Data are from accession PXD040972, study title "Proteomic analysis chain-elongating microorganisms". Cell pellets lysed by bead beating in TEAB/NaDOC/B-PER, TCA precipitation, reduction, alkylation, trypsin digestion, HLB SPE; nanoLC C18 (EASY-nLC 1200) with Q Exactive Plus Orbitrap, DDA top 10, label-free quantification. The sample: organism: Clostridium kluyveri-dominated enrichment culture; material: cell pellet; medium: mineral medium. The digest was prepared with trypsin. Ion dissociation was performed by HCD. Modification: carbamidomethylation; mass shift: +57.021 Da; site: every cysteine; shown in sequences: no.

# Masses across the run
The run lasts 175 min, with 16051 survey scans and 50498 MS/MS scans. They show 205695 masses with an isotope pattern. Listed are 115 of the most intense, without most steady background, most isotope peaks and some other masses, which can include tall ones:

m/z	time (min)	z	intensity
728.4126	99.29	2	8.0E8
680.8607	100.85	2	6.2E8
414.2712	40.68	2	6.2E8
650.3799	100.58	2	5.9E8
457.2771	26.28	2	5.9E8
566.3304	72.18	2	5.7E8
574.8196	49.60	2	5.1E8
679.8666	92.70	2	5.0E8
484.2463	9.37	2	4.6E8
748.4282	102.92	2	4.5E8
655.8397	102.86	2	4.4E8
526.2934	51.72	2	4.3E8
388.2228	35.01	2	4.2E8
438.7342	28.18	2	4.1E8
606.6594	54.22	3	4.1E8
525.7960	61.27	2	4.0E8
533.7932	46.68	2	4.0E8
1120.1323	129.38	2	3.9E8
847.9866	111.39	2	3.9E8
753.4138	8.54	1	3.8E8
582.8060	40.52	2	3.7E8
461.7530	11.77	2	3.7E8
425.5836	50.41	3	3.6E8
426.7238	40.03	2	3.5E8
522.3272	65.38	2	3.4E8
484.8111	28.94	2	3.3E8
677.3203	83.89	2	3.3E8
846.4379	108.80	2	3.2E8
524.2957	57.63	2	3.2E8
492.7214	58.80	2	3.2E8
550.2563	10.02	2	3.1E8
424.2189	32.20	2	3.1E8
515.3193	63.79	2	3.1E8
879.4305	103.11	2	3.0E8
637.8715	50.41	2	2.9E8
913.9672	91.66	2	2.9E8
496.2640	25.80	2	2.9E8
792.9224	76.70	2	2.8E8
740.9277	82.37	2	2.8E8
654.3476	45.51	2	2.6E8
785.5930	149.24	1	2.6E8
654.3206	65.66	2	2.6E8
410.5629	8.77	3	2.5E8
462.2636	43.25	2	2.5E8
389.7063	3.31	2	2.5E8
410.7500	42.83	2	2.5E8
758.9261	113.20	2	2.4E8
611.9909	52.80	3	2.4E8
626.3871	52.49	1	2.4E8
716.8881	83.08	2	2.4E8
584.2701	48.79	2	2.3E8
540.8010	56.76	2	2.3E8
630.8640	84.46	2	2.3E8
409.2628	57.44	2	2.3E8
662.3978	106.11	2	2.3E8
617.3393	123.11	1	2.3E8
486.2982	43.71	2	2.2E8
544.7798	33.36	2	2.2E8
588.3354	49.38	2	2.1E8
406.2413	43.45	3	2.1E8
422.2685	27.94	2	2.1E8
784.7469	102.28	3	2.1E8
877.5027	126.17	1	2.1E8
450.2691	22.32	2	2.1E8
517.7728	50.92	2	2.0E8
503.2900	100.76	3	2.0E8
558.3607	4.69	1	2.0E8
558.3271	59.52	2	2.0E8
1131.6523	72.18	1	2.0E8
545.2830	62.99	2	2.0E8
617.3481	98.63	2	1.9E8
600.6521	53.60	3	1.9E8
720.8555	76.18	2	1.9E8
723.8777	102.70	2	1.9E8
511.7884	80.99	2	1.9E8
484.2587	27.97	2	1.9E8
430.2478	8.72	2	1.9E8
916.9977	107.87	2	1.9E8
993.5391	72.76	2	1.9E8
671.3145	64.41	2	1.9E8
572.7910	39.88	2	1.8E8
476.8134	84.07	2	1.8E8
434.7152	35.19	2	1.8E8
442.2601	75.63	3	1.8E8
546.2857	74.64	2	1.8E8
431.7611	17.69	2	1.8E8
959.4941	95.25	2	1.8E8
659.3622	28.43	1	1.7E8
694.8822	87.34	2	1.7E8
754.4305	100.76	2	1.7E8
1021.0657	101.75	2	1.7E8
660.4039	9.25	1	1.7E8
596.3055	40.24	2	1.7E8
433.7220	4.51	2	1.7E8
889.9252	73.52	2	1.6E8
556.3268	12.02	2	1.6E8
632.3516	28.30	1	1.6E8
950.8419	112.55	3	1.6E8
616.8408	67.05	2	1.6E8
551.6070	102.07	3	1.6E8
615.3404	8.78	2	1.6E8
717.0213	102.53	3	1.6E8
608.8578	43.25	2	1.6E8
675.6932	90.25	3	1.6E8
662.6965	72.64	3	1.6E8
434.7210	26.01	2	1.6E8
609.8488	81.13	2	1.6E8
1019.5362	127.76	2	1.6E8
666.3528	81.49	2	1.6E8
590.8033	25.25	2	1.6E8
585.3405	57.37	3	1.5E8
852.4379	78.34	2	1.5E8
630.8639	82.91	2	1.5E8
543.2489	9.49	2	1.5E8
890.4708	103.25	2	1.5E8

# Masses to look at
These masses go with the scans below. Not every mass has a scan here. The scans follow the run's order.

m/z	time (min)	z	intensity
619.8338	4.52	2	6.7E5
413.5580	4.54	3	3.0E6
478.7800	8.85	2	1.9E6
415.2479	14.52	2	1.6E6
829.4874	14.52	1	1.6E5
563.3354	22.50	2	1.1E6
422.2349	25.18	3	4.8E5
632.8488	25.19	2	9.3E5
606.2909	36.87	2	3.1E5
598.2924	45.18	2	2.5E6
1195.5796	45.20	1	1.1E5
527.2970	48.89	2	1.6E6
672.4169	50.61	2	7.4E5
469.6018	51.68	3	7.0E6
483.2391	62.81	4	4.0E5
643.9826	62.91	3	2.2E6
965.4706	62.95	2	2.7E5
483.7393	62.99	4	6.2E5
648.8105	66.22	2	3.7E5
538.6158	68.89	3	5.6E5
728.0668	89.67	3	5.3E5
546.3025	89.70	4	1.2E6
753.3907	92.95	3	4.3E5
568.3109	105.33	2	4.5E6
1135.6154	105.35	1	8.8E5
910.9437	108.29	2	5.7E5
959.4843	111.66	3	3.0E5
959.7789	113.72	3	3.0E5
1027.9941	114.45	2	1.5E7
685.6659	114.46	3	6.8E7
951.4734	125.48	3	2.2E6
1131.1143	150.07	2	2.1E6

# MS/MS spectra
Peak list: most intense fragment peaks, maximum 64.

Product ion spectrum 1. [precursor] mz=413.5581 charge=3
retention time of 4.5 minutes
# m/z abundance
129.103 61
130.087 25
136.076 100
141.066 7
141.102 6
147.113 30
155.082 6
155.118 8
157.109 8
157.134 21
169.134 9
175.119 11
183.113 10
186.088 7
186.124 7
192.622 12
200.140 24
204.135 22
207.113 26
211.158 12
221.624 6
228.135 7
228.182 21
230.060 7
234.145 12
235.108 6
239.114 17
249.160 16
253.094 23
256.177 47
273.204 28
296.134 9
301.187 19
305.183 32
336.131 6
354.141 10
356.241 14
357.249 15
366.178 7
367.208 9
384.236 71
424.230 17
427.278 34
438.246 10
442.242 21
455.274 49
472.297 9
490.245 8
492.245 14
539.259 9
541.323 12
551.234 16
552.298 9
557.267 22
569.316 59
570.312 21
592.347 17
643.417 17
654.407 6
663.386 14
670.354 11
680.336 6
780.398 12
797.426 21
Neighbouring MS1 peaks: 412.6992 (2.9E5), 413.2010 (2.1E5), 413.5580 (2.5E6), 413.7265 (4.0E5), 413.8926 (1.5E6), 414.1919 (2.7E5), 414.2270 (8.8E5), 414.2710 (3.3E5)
Candidate: RVQANLDHTGK
Estimated confidence: 0.99
Interpreted peaks: {"y1": 147.113, "y2": 204.135, "y3": 305.183, "y4": 442.242, "y4 2+": 221.624, "y5": 557.267, "y6": 670.354, "y9 2+": 492.245, "b2": 256.177, "b3": 384.236, "b3 2+": 192.622, "b4": 455.274, "b5": 569.316, "b7": 797.426, "y1-H2O": 129.103, "y1-NH3": 130.087, "y2-H2O": 186.124, "y4-H2O": 424.230, "y5-H2O": 539.259, "b3-NH3": 367.208, "b4-NH3": 438.246, "b7-NH3": 780.398, "a2": 228.182, "a3": 356.241, "a4": 427.278, "a5": 541.323, "int AN": 186.088, "int VQ-CO": 200.140, "int VQ": 228.135, "int HT": 239.114, "int DH": 253.094, "int HTG": 296.134, "int DHT-H2O": 336.131, "int DHT": 354.141, "int LDH": 366.178}

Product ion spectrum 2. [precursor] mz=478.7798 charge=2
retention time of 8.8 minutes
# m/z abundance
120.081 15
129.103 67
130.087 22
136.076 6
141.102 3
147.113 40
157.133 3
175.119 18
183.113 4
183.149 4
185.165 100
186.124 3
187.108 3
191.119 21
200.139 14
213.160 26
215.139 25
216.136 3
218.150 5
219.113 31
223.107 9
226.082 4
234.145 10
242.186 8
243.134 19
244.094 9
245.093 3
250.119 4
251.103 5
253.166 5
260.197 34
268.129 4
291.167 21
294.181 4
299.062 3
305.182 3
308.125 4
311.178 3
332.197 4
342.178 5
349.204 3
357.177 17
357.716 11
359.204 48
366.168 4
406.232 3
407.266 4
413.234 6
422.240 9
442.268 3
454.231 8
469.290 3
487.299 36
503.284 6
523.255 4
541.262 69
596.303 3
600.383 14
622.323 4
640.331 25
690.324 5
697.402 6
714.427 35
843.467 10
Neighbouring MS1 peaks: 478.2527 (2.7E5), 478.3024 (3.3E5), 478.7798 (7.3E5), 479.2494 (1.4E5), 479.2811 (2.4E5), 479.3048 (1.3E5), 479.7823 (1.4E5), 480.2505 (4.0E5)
Candidate: IENIKPSR
Estimated confidence: 0.99
Interpreted peaks: {"y1": 175.119, "y3": 359.204, "y4": 487.299, "y5": 600.383, "y6": 714.427, "y6 2+": 357.716, "y7": 843.467, "y7 2+": 422.240, "b2": 243.134, "b3": 357.177, "y3-NH3": 342.178, "y4-H2O": 469.290, "y6-NH3": 697.402, "y6-NH3 2+": 349.204, "y7-H2O 2+": 413.234, "b5-NH3 2+": 291.167, "a2": 215.139}

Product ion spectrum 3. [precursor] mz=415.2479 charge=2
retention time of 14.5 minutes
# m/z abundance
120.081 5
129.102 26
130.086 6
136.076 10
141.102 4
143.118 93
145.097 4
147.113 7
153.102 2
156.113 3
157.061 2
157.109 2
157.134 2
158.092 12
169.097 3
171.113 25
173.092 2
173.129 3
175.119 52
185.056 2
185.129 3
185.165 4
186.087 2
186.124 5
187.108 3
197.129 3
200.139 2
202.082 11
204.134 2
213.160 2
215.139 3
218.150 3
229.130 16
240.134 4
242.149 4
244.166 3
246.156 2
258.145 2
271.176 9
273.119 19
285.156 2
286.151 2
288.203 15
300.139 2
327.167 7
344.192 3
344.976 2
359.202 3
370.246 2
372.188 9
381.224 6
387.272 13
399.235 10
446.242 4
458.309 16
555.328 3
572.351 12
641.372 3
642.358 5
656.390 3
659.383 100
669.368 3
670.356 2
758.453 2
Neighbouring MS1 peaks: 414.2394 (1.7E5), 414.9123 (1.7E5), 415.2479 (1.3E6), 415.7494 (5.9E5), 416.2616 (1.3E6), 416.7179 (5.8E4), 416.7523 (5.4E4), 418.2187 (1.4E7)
Candidate: AVSNAVIR
Estimated confidence: 0.99
Interpreted peaks: {"y1": 175.119, "y2": 288.203, "y3": 387.272, "y4": 458.309, "y5": 572.351, "y6": 659.383, "y7": 758.453, "b2": 171.113, "b3": 258.145, "b4": 372.188, "y1-H2O": 157.109, "y1-NH3": 158.092, "y2-NH3": 271.176, "y3-NH3": 370.246, "y5-NH3": 555.328, "y6-H2O": 641.372, "y6-NH3": 642.358, "b2-H2O": 153.102, "b3-H2O": 240.134, "a2": 143.118, "a4": 344.192, "int VS-H2O": 169.097, "int VI-CO": 185.165, "int NA": 186.087, "int VS": 187.108, "int SN": 202.082, "int VI": 213.160, "int SNA": 273.119, "int NAV": 285.156}

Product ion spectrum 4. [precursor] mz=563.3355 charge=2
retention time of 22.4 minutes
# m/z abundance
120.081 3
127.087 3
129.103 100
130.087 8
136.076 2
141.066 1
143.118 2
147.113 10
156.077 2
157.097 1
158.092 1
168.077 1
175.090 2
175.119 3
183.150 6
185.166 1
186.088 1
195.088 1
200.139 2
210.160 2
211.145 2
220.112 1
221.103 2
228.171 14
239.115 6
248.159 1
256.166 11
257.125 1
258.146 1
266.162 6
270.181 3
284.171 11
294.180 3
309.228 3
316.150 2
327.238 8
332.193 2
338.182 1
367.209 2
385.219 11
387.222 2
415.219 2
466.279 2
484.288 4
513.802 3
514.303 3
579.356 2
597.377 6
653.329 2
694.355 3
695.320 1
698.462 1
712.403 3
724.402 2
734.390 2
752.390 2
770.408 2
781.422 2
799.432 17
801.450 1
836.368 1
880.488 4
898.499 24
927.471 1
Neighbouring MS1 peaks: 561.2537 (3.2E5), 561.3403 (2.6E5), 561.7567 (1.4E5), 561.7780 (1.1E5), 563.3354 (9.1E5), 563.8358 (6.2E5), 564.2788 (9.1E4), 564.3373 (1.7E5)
Candidate: VKVSDIVTHK
Estimated confidence: 0.99
Interpreted peaks: {"y1": 147.113, "y2": 284.171, "y3": 385.219, "y4": 484.288, "y5": 597.377, "y6": 712.403, "y7": 799.432, "y8": 898.499, "y9 2+": 513.802, "b2": 228.171, "b3": 327.238, "y1-H2O": 129.103, "y1-NH3": 130.087, "y2-H2O": 266.162, "y3-H2O": 367.209, "y4-H2O": 466.279, "y7-H2O": 781.422, "y8-H2O": 880.488, "b2-H2O": 210.160, "b2-NH3": 211.145, "b3-H2O": 309.228, "int TH-H2O": 221.103, "int TH": 239.115, "int SDI": 316.150, "int VTH": 338.182, "int VSDI": 415.219, "y9 2+ isotope": 514.303}

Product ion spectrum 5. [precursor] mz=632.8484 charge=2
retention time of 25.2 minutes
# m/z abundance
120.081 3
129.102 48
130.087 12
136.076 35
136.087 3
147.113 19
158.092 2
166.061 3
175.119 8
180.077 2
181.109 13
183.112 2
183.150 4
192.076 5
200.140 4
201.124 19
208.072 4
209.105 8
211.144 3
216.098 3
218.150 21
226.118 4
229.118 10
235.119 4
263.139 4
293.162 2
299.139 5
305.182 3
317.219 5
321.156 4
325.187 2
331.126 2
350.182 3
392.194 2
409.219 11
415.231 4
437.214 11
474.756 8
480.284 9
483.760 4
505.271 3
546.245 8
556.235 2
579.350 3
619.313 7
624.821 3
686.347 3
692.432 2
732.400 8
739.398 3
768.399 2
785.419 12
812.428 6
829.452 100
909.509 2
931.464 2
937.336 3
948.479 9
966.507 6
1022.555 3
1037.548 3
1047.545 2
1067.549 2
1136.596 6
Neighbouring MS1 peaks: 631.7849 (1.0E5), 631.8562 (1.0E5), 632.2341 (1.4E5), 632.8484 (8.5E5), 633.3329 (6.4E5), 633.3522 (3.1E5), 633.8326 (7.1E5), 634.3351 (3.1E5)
Candidate: KNNTDLVYVAK
Estimated confidence: 0.99
Interpreted peaks: {"y1": 147.113, "y2": 218.150, "y3": 317.219, "y4": 480.284, "y5": 579.350, "y6": 692.432, "y9": 1022.555, "y10": 1136.596, "b6": 686.347, "b7": 785.419, "b8": 948.479, "b9": 1047.545, "y1-H2O": 129.102, "y1-NH3": 130.087, "y2-H2O": 200.140, "y2-NH3": 201.124, "b2-NH3": 226.118, "b5-NH3": 556.235, "int NTD": 331.126, "imm Y": 136.076}
Further peaks fit a co-eluting peptide: DIAHPINTQTR (2+, m/z 633.33): y1 175.119, b2 229.118, b4 437.214, y4 505.271, y5 619.313, y6 732.400, y7 829.452, y8 966.507, y9 1037.548

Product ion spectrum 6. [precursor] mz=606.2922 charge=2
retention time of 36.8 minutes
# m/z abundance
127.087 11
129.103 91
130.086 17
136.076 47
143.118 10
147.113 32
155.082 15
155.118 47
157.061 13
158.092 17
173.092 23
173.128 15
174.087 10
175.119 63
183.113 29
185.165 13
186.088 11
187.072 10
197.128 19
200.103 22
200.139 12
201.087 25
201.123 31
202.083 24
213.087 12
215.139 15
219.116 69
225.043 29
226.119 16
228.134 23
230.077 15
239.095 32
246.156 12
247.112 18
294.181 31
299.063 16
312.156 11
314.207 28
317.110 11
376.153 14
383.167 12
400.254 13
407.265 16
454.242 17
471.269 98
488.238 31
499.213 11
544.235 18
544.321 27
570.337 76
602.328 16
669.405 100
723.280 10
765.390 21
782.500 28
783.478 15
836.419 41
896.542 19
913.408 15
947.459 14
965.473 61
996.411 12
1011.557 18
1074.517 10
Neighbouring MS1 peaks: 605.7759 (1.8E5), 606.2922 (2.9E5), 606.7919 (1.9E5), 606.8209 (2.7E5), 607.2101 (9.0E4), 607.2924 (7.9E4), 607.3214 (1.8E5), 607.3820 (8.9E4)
Candidate: M(ox)VEAYEQGLR
Estimated confidence: 0.98
Interpreted peaks: {"y1": 175.119, "y5": 602.328, "y6": 765.390, "y7": 836.419, "y8": 965.473, "b2": 247.112, "b3": 376.153, "y1-NH3": 158.092, "y8-H2O": 947.459, "b2-CH4SO": 183.113, "b3-CH4SO": 312.156, "a2": 219.116, "imm Y": 136.076}

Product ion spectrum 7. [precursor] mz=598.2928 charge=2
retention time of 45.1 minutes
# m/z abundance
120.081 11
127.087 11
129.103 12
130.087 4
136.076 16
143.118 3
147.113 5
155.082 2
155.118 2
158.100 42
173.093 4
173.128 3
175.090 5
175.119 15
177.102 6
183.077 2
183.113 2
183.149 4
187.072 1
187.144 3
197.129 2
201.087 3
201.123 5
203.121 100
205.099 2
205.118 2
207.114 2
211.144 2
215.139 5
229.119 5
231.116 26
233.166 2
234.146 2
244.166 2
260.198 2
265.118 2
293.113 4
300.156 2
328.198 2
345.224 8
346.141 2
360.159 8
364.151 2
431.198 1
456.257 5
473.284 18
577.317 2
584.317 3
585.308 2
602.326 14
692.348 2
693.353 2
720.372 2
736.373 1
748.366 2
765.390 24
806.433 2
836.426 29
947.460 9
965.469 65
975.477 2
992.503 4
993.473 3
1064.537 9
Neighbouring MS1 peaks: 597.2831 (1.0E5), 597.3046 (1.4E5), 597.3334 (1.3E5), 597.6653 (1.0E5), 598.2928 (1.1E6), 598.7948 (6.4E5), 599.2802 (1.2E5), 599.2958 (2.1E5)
Relative to scan 6, the neutral mass is about 16.00 Da lighter. The peaks in common include that scan's y1, y5, y6, y7 and y8. Moved by the same mass: that scan's b2 to 231.116, b3 to 360.159.
Candidate: MVEAYEQGLR
Estimated confidence: 0.99
Interpreted peaks: {"y1": 175.119, "y3": 345.224, "y4": 473.284, "y5": 602.326, "y6": 765.390, "y7": 836.426, "y8": 965.469, "y9": 1064.537, "b2": 231.116, "b3": 360.159, "b4": 431.198, "y3-NH3": 328.198, "y4-NH3": 456.257, "y5-H2O": 584.317, "y6-NH3": 748.366, "y8-H2O": 947.460, "a2": 203.121, "int EA-CO": 173.093, "int EA-H2O": 183.077, "int EA": 201.087, "int VE-CO": 201.123, "int VE": 229.119, "int YE-CO": 265.118, "int YE": 293.113, "int VEA": 300.156, "int EAY-H2O": 346.141, "int EAY": 364.151, "imm Y": 136.076}

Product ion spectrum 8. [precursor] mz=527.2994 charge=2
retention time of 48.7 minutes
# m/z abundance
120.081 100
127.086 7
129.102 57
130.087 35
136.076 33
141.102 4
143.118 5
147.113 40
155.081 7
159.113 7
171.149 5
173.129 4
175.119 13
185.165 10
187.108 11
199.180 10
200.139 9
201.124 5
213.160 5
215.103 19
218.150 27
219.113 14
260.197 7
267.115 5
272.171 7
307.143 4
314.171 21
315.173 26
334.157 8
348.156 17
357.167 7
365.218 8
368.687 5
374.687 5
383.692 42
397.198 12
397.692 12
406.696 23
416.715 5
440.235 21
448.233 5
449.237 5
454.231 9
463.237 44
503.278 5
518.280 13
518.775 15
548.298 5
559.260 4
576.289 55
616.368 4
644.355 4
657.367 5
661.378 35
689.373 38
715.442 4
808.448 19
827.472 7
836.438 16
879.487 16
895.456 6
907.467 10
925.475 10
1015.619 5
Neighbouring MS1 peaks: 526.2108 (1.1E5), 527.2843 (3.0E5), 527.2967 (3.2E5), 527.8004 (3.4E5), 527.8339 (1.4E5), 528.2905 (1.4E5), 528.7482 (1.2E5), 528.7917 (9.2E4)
Candidate: RGFTNIFAK
Estimated confidence: 0.75
Interpreted peaks: {"y1": 147.113, "y2": 218.150, "y3": 365.218, "b5": 576.289, "b6": 689.373, "b7": 836.438, "y1-H2O": 129.102, "y1-NH3": 130.087, "y2-H2O": 200.139, "y2-NH3": 201.124, "y8-H2O 2+": 440.235, "b5-NH3": 559.260, "a5": 548.298, "a6": 661.378, "a7": 808.448, "int FA": 219.113, "imm F": 120.081}

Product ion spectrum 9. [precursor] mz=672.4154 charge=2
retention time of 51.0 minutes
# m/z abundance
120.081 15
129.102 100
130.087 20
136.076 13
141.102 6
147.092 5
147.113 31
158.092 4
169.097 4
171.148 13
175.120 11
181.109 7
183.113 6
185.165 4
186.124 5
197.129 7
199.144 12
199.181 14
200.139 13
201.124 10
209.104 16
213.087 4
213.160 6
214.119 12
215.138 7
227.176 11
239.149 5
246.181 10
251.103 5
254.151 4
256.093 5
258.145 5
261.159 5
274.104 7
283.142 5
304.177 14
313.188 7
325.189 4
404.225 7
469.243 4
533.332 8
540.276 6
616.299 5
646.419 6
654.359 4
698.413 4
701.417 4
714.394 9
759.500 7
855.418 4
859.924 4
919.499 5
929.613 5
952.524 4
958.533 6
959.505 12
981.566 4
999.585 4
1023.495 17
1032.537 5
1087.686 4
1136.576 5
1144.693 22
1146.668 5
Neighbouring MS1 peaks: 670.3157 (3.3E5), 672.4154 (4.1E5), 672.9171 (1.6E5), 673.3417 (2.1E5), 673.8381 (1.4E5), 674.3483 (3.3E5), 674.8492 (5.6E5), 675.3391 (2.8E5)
Candidate: AKGGTGLIITSVVK
Estimated confidence: 0.99
Interpreted peaks: {"y1": 147.113, "y2": 246.181, "y5": 533.332, "y6": 646.419, "y7": 759.500, "y9": 929.613, "y11": 1087.686, "y12": 1144.693, "b2": 200.139, "b8": 698.413, "b11": 999.585, "y1-H2O": 129.102, "y1-NH3": 130.087, "b2-NH3": 183.113, "b3-H2O": 239.149, "b11-H2O": 981.566}

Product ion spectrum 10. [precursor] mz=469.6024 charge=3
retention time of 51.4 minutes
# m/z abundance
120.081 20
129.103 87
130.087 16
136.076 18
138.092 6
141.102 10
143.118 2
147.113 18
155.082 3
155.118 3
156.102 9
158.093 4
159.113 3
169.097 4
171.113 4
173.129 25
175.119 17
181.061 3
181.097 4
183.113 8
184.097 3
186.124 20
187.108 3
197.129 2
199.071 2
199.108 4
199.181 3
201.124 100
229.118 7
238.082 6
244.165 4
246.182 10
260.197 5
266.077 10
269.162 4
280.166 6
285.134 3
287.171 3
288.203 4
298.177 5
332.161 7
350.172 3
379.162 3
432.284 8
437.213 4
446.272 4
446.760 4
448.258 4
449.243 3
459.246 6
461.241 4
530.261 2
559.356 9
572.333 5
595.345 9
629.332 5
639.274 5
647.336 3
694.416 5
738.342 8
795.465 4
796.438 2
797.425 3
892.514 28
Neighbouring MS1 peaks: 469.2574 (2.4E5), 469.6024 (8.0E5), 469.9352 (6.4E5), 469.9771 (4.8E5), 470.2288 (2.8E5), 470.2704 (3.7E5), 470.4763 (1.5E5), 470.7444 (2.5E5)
Candidate: KKNTTSLSDSVVK
Estimated confidence: 0.55
Interpreted peaks: {"y1": 147.113, "y2": 246.182, "y3 2+": 173.129, "y4": 432.284, "b2 2+": 129.103, "b3 2+": 186.124, "b5 2+": 287.171, "y1-NH3": 130.087, "y9-H2O 2+": 459.246}

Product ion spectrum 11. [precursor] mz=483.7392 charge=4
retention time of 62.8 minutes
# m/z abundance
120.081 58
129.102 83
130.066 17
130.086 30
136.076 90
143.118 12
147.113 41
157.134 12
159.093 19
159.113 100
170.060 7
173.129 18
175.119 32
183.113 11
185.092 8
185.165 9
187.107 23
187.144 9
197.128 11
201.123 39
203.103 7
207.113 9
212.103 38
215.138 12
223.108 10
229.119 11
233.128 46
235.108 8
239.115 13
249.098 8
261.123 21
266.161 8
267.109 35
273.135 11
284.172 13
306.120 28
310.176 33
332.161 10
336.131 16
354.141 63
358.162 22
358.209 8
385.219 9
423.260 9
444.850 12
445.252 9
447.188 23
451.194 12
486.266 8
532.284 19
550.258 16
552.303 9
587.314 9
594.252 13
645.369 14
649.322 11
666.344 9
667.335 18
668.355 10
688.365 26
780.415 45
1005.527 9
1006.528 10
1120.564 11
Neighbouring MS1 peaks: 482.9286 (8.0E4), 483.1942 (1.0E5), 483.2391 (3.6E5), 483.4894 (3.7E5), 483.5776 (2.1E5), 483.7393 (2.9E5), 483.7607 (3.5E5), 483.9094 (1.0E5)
Candidate: HESPVPYADFVTTTTHK with an M+2 precursor
Estimated confidence: 0.99
Interpreted peaks: {"y1": 147.113, "y2": 284.172, "y3": 385.219, "y4": 486.266, "y5": 587.314, "y6": 688.365, "y10": 1120.564, "b2": 267.109, "b3": 354.141, "b4": 451.194, "b5": 550.258, "y1-H2O": 129.102, "y1-NH3": 130.086, "y2-H2O": 266.161, "b2-H2O": 249.098, "b3-H2O": 336.131, "a2": 239.115, "int PYA": 332.161, "int PYAD": 447.188, "int PYADF": 594.252, "imm F": 120.081, "imm Y": 136.076}

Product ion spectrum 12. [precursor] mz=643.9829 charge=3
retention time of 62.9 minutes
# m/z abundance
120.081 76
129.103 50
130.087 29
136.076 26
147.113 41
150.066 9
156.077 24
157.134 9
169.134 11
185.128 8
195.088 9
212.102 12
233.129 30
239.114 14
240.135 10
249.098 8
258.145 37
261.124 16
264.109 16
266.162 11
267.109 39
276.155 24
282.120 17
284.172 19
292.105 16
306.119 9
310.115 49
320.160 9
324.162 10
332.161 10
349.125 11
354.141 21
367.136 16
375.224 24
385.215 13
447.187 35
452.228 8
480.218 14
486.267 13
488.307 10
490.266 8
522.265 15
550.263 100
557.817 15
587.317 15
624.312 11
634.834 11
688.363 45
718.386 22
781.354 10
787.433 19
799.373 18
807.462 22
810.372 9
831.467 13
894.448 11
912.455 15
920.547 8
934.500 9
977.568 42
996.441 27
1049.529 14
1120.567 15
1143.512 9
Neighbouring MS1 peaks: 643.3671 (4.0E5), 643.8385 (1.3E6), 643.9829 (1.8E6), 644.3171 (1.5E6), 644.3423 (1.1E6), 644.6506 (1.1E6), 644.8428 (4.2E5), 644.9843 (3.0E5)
Candidate: HESPVPYADFVTTTTHK
Estimated confidence: 0.99
Interpreted peaks: {"y1": 147.113, "y2": 284.172, "y3": 385.215, "y4": 486.267, "y5": 587.317, "y6": 688.363, "y7": 787.433, "y8": 934.500, "y9": 1049.529, "y10": 1120.567, "b2": 267.109, "b3": 354.141, "b5": 550.263, "b6 2+": 324.162, "b7": 810.372, "b9": 996.441, "b10": 1143.512, "y1-H2O": 129.103, "y1-NH3": 130.087, "y2-H2O": 266.162, "b2-H2O": 249.098, "a2": 239.114, "a5": 522.265, "int PY-CO": 233.129, "int PY": 261.124, "int PYA": 332.161, "int PYAD": 447.187, "imm F": 120.081, "imm Y": 136.076}

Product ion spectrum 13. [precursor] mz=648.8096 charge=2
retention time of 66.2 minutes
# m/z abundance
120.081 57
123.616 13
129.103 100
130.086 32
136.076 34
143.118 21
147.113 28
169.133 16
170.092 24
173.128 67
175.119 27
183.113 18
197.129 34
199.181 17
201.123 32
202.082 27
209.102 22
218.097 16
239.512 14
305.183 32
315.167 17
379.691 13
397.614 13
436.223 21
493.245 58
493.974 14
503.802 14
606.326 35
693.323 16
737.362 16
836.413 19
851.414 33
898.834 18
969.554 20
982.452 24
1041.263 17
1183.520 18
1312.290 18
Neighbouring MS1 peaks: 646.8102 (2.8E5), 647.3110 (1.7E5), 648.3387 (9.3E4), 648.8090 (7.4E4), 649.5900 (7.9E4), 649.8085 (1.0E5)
Candidate: LSNMNMLGMGTK
Estimated confidence: 0.99
Interpreted peaks: {"y1": 147.113, "y3": 305.183, "y4": 436.223, "y5": 493.245, "y6": 606.326, "y7": 737.362, "y8": 851.414, "y9": 982.452, "y11": 1183.520, "b2": 201.123, "b3": 315.167, "y1-H2O": 129.103, "y1-NH3": 130.086, "b2-H2O": 183.113, "a2": 173.128, "int SN": 202.082}

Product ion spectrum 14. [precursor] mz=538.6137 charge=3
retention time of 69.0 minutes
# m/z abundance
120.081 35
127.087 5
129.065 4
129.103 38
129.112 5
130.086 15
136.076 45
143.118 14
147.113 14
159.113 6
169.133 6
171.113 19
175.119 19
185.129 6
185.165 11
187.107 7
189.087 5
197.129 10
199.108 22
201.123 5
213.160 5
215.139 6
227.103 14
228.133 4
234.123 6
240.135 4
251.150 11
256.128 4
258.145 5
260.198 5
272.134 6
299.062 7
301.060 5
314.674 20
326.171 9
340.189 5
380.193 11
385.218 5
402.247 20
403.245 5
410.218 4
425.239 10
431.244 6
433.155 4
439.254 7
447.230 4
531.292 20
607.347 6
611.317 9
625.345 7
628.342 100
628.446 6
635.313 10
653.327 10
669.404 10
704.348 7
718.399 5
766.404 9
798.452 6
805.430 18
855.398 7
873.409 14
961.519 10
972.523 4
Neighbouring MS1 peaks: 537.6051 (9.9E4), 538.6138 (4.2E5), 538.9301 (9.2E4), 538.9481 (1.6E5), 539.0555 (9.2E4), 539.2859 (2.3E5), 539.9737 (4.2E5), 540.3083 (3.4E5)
Candidate: LHESSVYGLPELNR
Estimated confidence: 0.99
Interpreted peaks: {"y1": 175.119, "y3": 402.247, "y4": 531.292, "y5": 628.342, "y5 2+": 314.674, "y7": 798.452, "y8": 961.519, "b2": 251.150, "b3": 380.193, "b6": 653.327, "b8": 873.409, "y2-NH3": 272.134, "y3-NH3": 385.218, "y5-NH3": 611.317, "b6-H2O": 635.313, "b8-H2O": 855.398, "int GL-CO": 143.118, "int SV-CO": 159.113, "int GL": 171.113, "int SV": 187.107, "int PE-CO": 199.108, "int PE": 227.103, "int LN": 228.133, "int LPE": 340.189, "imm Y": 136.076}

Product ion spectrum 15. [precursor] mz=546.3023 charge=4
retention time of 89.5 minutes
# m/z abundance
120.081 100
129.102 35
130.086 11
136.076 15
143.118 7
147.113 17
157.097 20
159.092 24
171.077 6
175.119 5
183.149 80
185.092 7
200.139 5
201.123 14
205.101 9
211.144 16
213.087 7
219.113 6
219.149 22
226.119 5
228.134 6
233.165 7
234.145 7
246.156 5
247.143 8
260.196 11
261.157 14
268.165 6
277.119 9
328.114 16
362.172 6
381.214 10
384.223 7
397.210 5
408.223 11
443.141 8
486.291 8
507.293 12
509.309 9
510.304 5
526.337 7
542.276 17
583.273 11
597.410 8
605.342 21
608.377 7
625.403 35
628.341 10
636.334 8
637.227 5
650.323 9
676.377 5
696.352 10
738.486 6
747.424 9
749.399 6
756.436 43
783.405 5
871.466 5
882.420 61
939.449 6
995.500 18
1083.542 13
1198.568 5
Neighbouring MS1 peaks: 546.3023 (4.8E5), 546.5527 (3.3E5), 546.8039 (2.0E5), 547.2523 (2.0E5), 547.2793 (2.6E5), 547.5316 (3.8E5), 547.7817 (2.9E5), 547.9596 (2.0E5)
Candidate: KLGINVIFVDPDDPENIRK
Estimated confidence: 0.90
Interpreted peaks: {"y1": 147.113, "y6": 756.436, "y7": 871.466, "y9": 1083.542, "y9 2+": 542.276, "y10": 1198.568, "b5": 526.337, "b6": 625.403, "b7": 738.486, "y1-H2O": 129.102, "y1-NH3": 130.086, "y3-NH3 2+": 200.139, "b5-NH3": 509.309, "b6-NH3": 608.377, "a6": 597.410, "int DPD": 328.114, "int FVD": 362.172, "int GINV": 384.223, "int DPDD": 443.141, "imm F": 120.081}

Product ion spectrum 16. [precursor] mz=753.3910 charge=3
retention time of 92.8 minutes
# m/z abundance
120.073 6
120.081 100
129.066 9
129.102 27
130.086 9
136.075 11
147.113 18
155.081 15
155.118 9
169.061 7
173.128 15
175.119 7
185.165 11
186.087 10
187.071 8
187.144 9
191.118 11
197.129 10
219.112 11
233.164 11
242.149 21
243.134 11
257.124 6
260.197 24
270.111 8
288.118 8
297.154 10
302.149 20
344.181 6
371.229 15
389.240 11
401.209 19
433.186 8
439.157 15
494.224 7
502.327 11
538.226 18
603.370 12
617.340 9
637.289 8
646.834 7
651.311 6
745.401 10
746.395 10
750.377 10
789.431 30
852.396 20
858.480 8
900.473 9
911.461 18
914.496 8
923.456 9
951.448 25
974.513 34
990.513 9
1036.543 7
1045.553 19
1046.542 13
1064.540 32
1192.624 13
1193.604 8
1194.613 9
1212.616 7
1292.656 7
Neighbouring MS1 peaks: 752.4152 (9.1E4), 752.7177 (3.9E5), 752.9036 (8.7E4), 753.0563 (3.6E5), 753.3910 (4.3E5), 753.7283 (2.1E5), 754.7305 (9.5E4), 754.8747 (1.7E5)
Candidate: GGSIVGEHDVIFAGQGETIEIK with an M+2 precursor
Estimated confidence: 0.99
Interpreted peaks: {"y1": 147.113, "y2": 260.197, "y3": 389.240, "y4": 502.327, "y5": 603.370, "y7": 789.431, "y9": 974.513, "y10": 1045.553, "y11": 1192.624, "b9": 852.396, "b10": 951.448, "b11": 1064.540, "y1-H2O": 129.102, "y1-NH3": 130.086, "y3-H2O": 371.229, "y8-NH3": 900.473, "b4-H2O": 297.154, "b11-H2O": 1046.542, "b12-H2O": 1193.604, "a10": 923.456, "a11": 1036.543, "int AG": 129.066, "int GE-H2O": 169.061, "int GQ": 186.087, "int GE": 187.071, "int FA-CO": 191.118, "int FA": 219.112, "int IE": 243.134, "int AGQ": 257.124, "int GET-H2O": 270.111, "int GET": 288.118, "int ETI": 344.181, "int GEHD": 439.157, "imm F": 120.081, "b12-H2O isotope": 1194.613}

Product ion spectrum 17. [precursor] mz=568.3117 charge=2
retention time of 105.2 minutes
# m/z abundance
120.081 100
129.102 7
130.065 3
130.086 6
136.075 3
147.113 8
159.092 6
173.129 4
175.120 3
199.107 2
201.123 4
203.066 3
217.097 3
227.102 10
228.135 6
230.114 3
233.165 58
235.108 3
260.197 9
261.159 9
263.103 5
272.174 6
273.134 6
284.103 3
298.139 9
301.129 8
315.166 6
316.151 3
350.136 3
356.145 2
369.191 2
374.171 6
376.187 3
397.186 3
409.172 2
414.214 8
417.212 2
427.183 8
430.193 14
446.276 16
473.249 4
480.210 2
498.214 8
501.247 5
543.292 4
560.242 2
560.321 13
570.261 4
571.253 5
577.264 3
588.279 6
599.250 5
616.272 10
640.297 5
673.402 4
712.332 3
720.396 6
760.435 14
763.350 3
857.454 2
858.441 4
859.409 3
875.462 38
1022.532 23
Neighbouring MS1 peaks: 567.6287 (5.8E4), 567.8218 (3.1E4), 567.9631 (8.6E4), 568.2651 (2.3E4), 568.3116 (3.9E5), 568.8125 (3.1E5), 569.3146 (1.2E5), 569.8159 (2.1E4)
Candidate: IFDSLNWLK
Estimated confidence: 0.99
Interpreted peaks: {"y1": 147.113, "y2": 260.197, "y3": 446.276, "y4": 560.321, "y5": 673.402, "y6": 760.435, "y7": 875.462, "y8": 1022.532, "b2": 261.159, "b3": 376.187, "y1-H2O": 129.102, "y1-NH3": 130.086, "y4-NH3": 543.292, "y7-H2O": 857.454, "y7-NH3": 858.441, "a2": 233.165, "int SL-CO": 173.129, "int SL": 201.123, "int DS": 203.066, "int LN": 228.135, "int FD-CO": 235.108, "int FD": 263.103, "int NW-CO": 273.134, "int DSL-H2O": 298.139, "int NW": 301.129, "int SLN": 315.166, "int DSL": 316.151, "int FDS": 350.136, "int LNW": 414.214, "int DSLN": 430.193, "int SLNW": 501.247, "imm F": 120.081, "imm W": 159.092}

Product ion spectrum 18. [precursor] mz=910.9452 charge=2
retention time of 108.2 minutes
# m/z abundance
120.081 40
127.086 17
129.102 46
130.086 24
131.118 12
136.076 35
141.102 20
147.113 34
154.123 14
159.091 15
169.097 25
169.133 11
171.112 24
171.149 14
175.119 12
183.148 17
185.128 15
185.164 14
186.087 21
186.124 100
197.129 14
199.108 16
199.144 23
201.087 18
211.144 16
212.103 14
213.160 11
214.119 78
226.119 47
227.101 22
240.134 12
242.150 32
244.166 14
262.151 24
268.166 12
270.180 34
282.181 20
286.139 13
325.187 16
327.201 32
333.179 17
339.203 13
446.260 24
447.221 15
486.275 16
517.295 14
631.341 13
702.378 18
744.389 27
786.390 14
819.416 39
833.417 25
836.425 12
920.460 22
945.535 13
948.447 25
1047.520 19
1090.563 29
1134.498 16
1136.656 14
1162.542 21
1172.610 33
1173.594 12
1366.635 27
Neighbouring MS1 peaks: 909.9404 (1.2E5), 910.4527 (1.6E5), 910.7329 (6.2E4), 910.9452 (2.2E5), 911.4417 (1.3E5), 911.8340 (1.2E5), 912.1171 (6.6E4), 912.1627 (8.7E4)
Candidate: NVLQGFDVDMANAIGEK
Estimated confidence: 0.99
Interpreted peaks: {"y1": 147.113, "y3": 333.179, "y4": 446.260, "y5": 517.295, "y6": 631.341, "y7": 702.378, "y8": 833.417, "y9": 948.447, "y10": 1047.520, "y11": 1162.542, "y13": 1366.635, "b2": 214.119, "b3": 327.201, "y1-H2O": 129.102, "y1-NH3": 130.086, "a2": 186.124, "int AIG": 242.150, "imm F": 120.081}

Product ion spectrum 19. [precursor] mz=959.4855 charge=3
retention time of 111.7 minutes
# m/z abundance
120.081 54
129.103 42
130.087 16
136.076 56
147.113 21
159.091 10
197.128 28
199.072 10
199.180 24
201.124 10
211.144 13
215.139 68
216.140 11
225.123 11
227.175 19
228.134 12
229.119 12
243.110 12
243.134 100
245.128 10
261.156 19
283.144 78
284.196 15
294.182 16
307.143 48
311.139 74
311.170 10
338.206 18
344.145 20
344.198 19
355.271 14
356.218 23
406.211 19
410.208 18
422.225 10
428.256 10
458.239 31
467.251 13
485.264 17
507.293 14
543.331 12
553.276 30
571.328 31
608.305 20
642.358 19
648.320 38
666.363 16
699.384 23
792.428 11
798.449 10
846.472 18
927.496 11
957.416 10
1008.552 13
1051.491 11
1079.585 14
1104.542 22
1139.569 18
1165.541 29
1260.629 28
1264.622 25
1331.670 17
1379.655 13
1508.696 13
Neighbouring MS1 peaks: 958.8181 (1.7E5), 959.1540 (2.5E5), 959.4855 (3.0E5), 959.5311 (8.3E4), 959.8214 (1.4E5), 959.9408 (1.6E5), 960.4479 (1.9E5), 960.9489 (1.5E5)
Candidate: ELIEIMSEDHDKINQATQLLFVCK with an M+2 precursor
Estimated confidence: 0.80
Also possible: ELIEIMSEDHDKIN(deam)QATQLLFVCK with an M+1 precursor [0.05]
A deamidated peptide is hard to tell from a heavier isotope of the unmodified one.
Interpreted peaks for the leading candidate: {"y1": 147.113, "y2": 307.143, "y3": 406.211, "y4": 553.276, "y5": 666.363, "y8": 1008.552, "y9": 1079.585, "b2": 243.134, "b3": 356.218, "b4": 485.264, "y1-H2O": 129.103, "y1-NH3": 130.087, "b2-H2O": 225.123, "b3-H2O": 338.206, "b4-H2O": 467.251, "a2": 215.139, "imm F": 120.081, "a2 isotope": 216.140}

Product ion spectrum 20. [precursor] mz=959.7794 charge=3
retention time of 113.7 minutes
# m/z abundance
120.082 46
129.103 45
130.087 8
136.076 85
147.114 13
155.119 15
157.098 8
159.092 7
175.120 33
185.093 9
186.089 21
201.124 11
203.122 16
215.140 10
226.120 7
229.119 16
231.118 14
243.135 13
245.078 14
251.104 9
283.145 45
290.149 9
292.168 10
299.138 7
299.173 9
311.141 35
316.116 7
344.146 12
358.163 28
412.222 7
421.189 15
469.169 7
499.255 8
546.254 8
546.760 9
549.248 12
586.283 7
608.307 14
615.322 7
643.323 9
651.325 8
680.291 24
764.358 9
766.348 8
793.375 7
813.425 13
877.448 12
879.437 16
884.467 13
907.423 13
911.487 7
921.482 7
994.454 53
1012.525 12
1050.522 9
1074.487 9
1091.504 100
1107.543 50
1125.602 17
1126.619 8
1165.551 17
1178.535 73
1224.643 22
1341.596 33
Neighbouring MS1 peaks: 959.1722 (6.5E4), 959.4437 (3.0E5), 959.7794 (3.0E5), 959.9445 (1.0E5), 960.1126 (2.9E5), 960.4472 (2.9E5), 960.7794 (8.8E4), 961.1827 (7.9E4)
Candidate: VMYKEDIDIIEDAYSPSNLMQMDR with an M+1 precursor
Estimated confidence: 0.99
Interpreted peaks: {"y1": 175.120, "y2": 290.149, "y3": 421.189, "y4": 549.248, "y5": 680.291, "y6": 793.375, "y7": 907.423, "y9": 1091.504, "y9 2+": 546.254, "y10": 1178.535, "y11": 1341.596, "b2": 231.118, "b5": 651.325, "b6": 766.348, "b7": 879.437, "b8": 994.454, "b9": 1107.543, "y9-NH3": 1074.487, "a2": 203.122, "int SP-CO": 157.098, "int SP": 185.093, "int DI-CO": 201.124, "int IE-CO": 215.140, "int DI": 229.119, "int IE": 243.135, "int ED": 245.078, "int YS": 251.104, "int YK": 292.168, "int PSN": 299.138, "int EDA": 316.116, "int DID": 344.146, "int EDI": 358.163, "int PSNL": 412.222, "imm Y": 136.076, "y9 2+ isotope": 546.760}

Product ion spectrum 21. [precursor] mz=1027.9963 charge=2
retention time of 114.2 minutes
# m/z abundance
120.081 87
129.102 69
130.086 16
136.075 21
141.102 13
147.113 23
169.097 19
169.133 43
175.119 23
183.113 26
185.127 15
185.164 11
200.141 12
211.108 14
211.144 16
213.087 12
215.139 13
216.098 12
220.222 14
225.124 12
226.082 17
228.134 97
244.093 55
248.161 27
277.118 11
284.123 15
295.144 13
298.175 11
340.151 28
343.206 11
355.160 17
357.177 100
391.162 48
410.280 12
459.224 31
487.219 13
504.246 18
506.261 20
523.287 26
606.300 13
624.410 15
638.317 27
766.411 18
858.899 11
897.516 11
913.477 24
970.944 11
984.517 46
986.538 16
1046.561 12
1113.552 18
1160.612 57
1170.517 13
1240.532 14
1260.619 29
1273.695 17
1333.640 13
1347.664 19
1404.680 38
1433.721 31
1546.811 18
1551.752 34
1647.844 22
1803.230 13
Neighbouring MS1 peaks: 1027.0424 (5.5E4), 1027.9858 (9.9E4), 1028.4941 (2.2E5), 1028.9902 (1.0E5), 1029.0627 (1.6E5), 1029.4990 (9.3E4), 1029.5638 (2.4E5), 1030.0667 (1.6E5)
Candidate: INEFFGSFEAFKDQFTK
Estimated confidence: 0.99
Interpreted peaks: {"y1": 147.113, "y2": 248.161, "y4": 523.287, "y5": 638.317, "y6": 766.411, "y7": 913.477, "y8": 984.517, "y9": 1113.552, "y10": 1260.619, "y11": 1347.664, "y12": 1404.680, "y13": 1551.752, "b2": 228.134, "b3": 357.177, "b4": 504.246, "y1-H2O": 129.102, "y1-NH3": 130.086, "y4-NH3": 506.261, "b2-NH3": 211.108, "b3-NH3": 340.151, "b4-NH3": 487.219, "a2": 200.141, "int NE-CO": 216.098, "int NE-H2O": 226.082, "int NE": 244.093, "int EF": 277.118, "int FF": 295.144, "int NEF": 391.162, "imm F": 120.081}

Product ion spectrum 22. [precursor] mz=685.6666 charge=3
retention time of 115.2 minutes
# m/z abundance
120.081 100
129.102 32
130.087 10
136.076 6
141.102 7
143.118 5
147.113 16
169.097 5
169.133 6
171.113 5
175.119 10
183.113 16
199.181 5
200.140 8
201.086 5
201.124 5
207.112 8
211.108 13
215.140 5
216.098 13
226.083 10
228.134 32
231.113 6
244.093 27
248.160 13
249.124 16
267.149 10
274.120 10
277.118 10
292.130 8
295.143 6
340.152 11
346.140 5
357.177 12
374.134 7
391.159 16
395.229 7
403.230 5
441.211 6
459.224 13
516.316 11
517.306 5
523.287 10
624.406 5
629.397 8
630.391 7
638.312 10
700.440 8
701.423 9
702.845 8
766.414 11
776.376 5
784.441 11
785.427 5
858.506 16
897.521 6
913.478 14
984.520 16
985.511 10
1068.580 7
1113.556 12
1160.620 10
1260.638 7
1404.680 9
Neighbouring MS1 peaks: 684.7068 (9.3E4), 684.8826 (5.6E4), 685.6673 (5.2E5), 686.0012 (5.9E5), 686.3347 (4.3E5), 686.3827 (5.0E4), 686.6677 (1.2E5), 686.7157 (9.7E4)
The same neutral mass as scan 21, in a different charge state. Shared peaks include scan 21's y2, y4, y5, y6, y7, y8, y9 and y12.
Candidate: INEFFGSFEAFKDQFTK
Estimated confidence: 0.99
Interpreted peaks: {"y1": 147.113, "y2": 248.160, "y3": 395.229, "y4": 523.287, "y5": 638.312, "y6": 766.414, "y7": 913.478, "y8": 984.520, "y9": 1113.556, "y12": 1404.680, "y12 2+": 702.845, "y13 2+": 776.376, "b2": 228.134, "b3": 357.177, "y1-H2O": 129.102, "y1-NH3": 130.087, "b2-NH3": 211.108, "b3-NH3": 340.152, "a2": 200.140, "int EA": 201.086, "int NE-CO": 216.098, "int NE-H2O": 226.083, "int FT-H2O": 231.113, "int NE": 244.093, "int FT": 249.124, "int FF-CO": 267.149, "int FGS-H2O": 274.120, "int EF": 277.118, "int FGS": 292.130, "int FF": 295.143, "int NEF": 391.159, "imm F": 120.081}

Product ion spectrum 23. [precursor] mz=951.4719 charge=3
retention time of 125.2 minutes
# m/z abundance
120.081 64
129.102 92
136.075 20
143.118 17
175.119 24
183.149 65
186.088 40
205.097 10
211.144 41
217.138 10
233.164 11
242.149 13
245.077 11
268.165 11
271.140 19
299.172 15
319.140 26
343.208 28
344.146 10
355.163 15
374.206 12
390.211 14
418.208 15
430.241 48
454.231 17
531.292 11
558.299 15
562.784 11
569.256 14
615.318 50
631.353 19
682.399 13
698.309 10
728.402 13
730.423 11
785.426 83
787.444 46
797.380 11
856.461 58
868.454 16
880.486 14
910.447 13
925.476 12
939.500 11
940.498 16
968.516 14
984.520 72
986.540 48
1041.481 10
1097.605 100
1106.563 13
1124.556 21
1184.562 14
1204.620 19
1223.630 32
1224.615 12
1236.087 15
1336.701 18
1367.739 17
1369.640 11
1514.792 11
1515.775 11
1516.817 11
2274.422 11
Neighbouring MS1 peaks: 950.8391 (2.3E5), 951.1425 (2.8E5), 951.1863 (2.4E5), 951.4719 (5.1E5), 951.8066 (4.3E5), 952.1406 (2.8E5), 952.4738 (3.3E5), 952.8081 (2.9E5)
Candidate: AVPIYQTTSFVFKDADEAADFFQLK with an M+1 precursor
Estimated confidence: 0.80
Interpreted peaks: {"y5": 682.399, "y7": 868.454, "y8": 939.500, "y12": 1369.640, "y21 2+": 1236.087, "b3": 268.165, "y1-H2O": 129.102, "y6-H2O 2+": 390.211, "b8-H2O": 856.461, "b12-H2O": 1336.701, "a2": 143.118, "imm F": 120.081, "imm Y": 136.075, "y8 isotope": 940.498}

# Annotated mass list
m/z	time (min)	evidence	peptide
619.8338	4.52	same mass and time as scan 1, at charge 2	RVQANLDHTGK
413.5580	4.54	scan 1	RVQANLDHTGK
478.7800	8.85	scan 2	IENIKPSR
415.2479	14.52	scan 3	AVSNAVIR
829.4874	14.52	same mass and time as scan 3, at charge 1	AVSNAVIR
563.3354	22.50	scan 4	VKVSDIVTHK
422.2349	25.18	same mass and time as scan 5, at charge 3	KNNTDLVYVAK
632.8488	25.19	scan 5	KNNTDLVYVAK
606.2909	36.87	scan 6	M(ox)VEAYEQGLR
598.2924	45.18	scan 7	MVEAYEQGLR
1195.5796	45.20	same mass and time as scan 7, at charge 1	MVEAYEQGLR
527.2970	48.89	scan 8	RGFTNIFAK (uncertain)
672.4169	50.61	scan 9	AKGGTGLIITSVVK
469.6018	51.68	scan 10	KKNTTSLSDSVVK (uncertain)
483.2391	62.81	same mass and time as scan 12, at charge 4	HESPVPYADFVTTTTHK
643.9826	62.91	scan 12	HESPVPYADFVTTTTHK
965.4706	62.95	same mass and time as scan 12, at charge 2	HESPVPYADFVTTTTHK
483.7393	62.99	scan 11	HESPVPYADFVTTTTHK with an M+2 precursor
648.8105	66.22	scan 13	LSNMNMLGMGTK
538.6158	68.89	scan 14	LHESSVYGLPELNR
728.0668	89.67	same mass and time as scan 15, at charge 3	KLGINVIFVDPDDPENIRK
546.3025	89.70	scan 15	KLGINVIFVDPDDPENIRK
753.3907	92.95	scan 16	GGSIVGEHDVIFAGQGETIEIK with an M+2 precursor
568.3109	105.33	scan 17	IFDSLNWLK
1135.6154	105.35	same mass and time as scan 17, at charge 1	IFDSLNWLK
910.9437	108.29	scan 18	NVLQGFDVDMANAIGEK
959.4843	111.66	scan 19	ELIEIMSEDHDKINQATQLLFVCK with an M+2 precursor (uncertain)
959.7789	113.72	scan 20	VMYKEDIDIIEDAYSPSNLMQMDR with an M+1 precursor
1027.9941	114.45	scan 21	INEFFGSFEAFKDQFTK
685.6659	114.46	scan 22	INEFFGSFEAFKDQFTK
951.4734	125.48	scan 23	AVPIYQTTSFVFKDADEAADFFQLK with an M+1 precursor (uncertain)
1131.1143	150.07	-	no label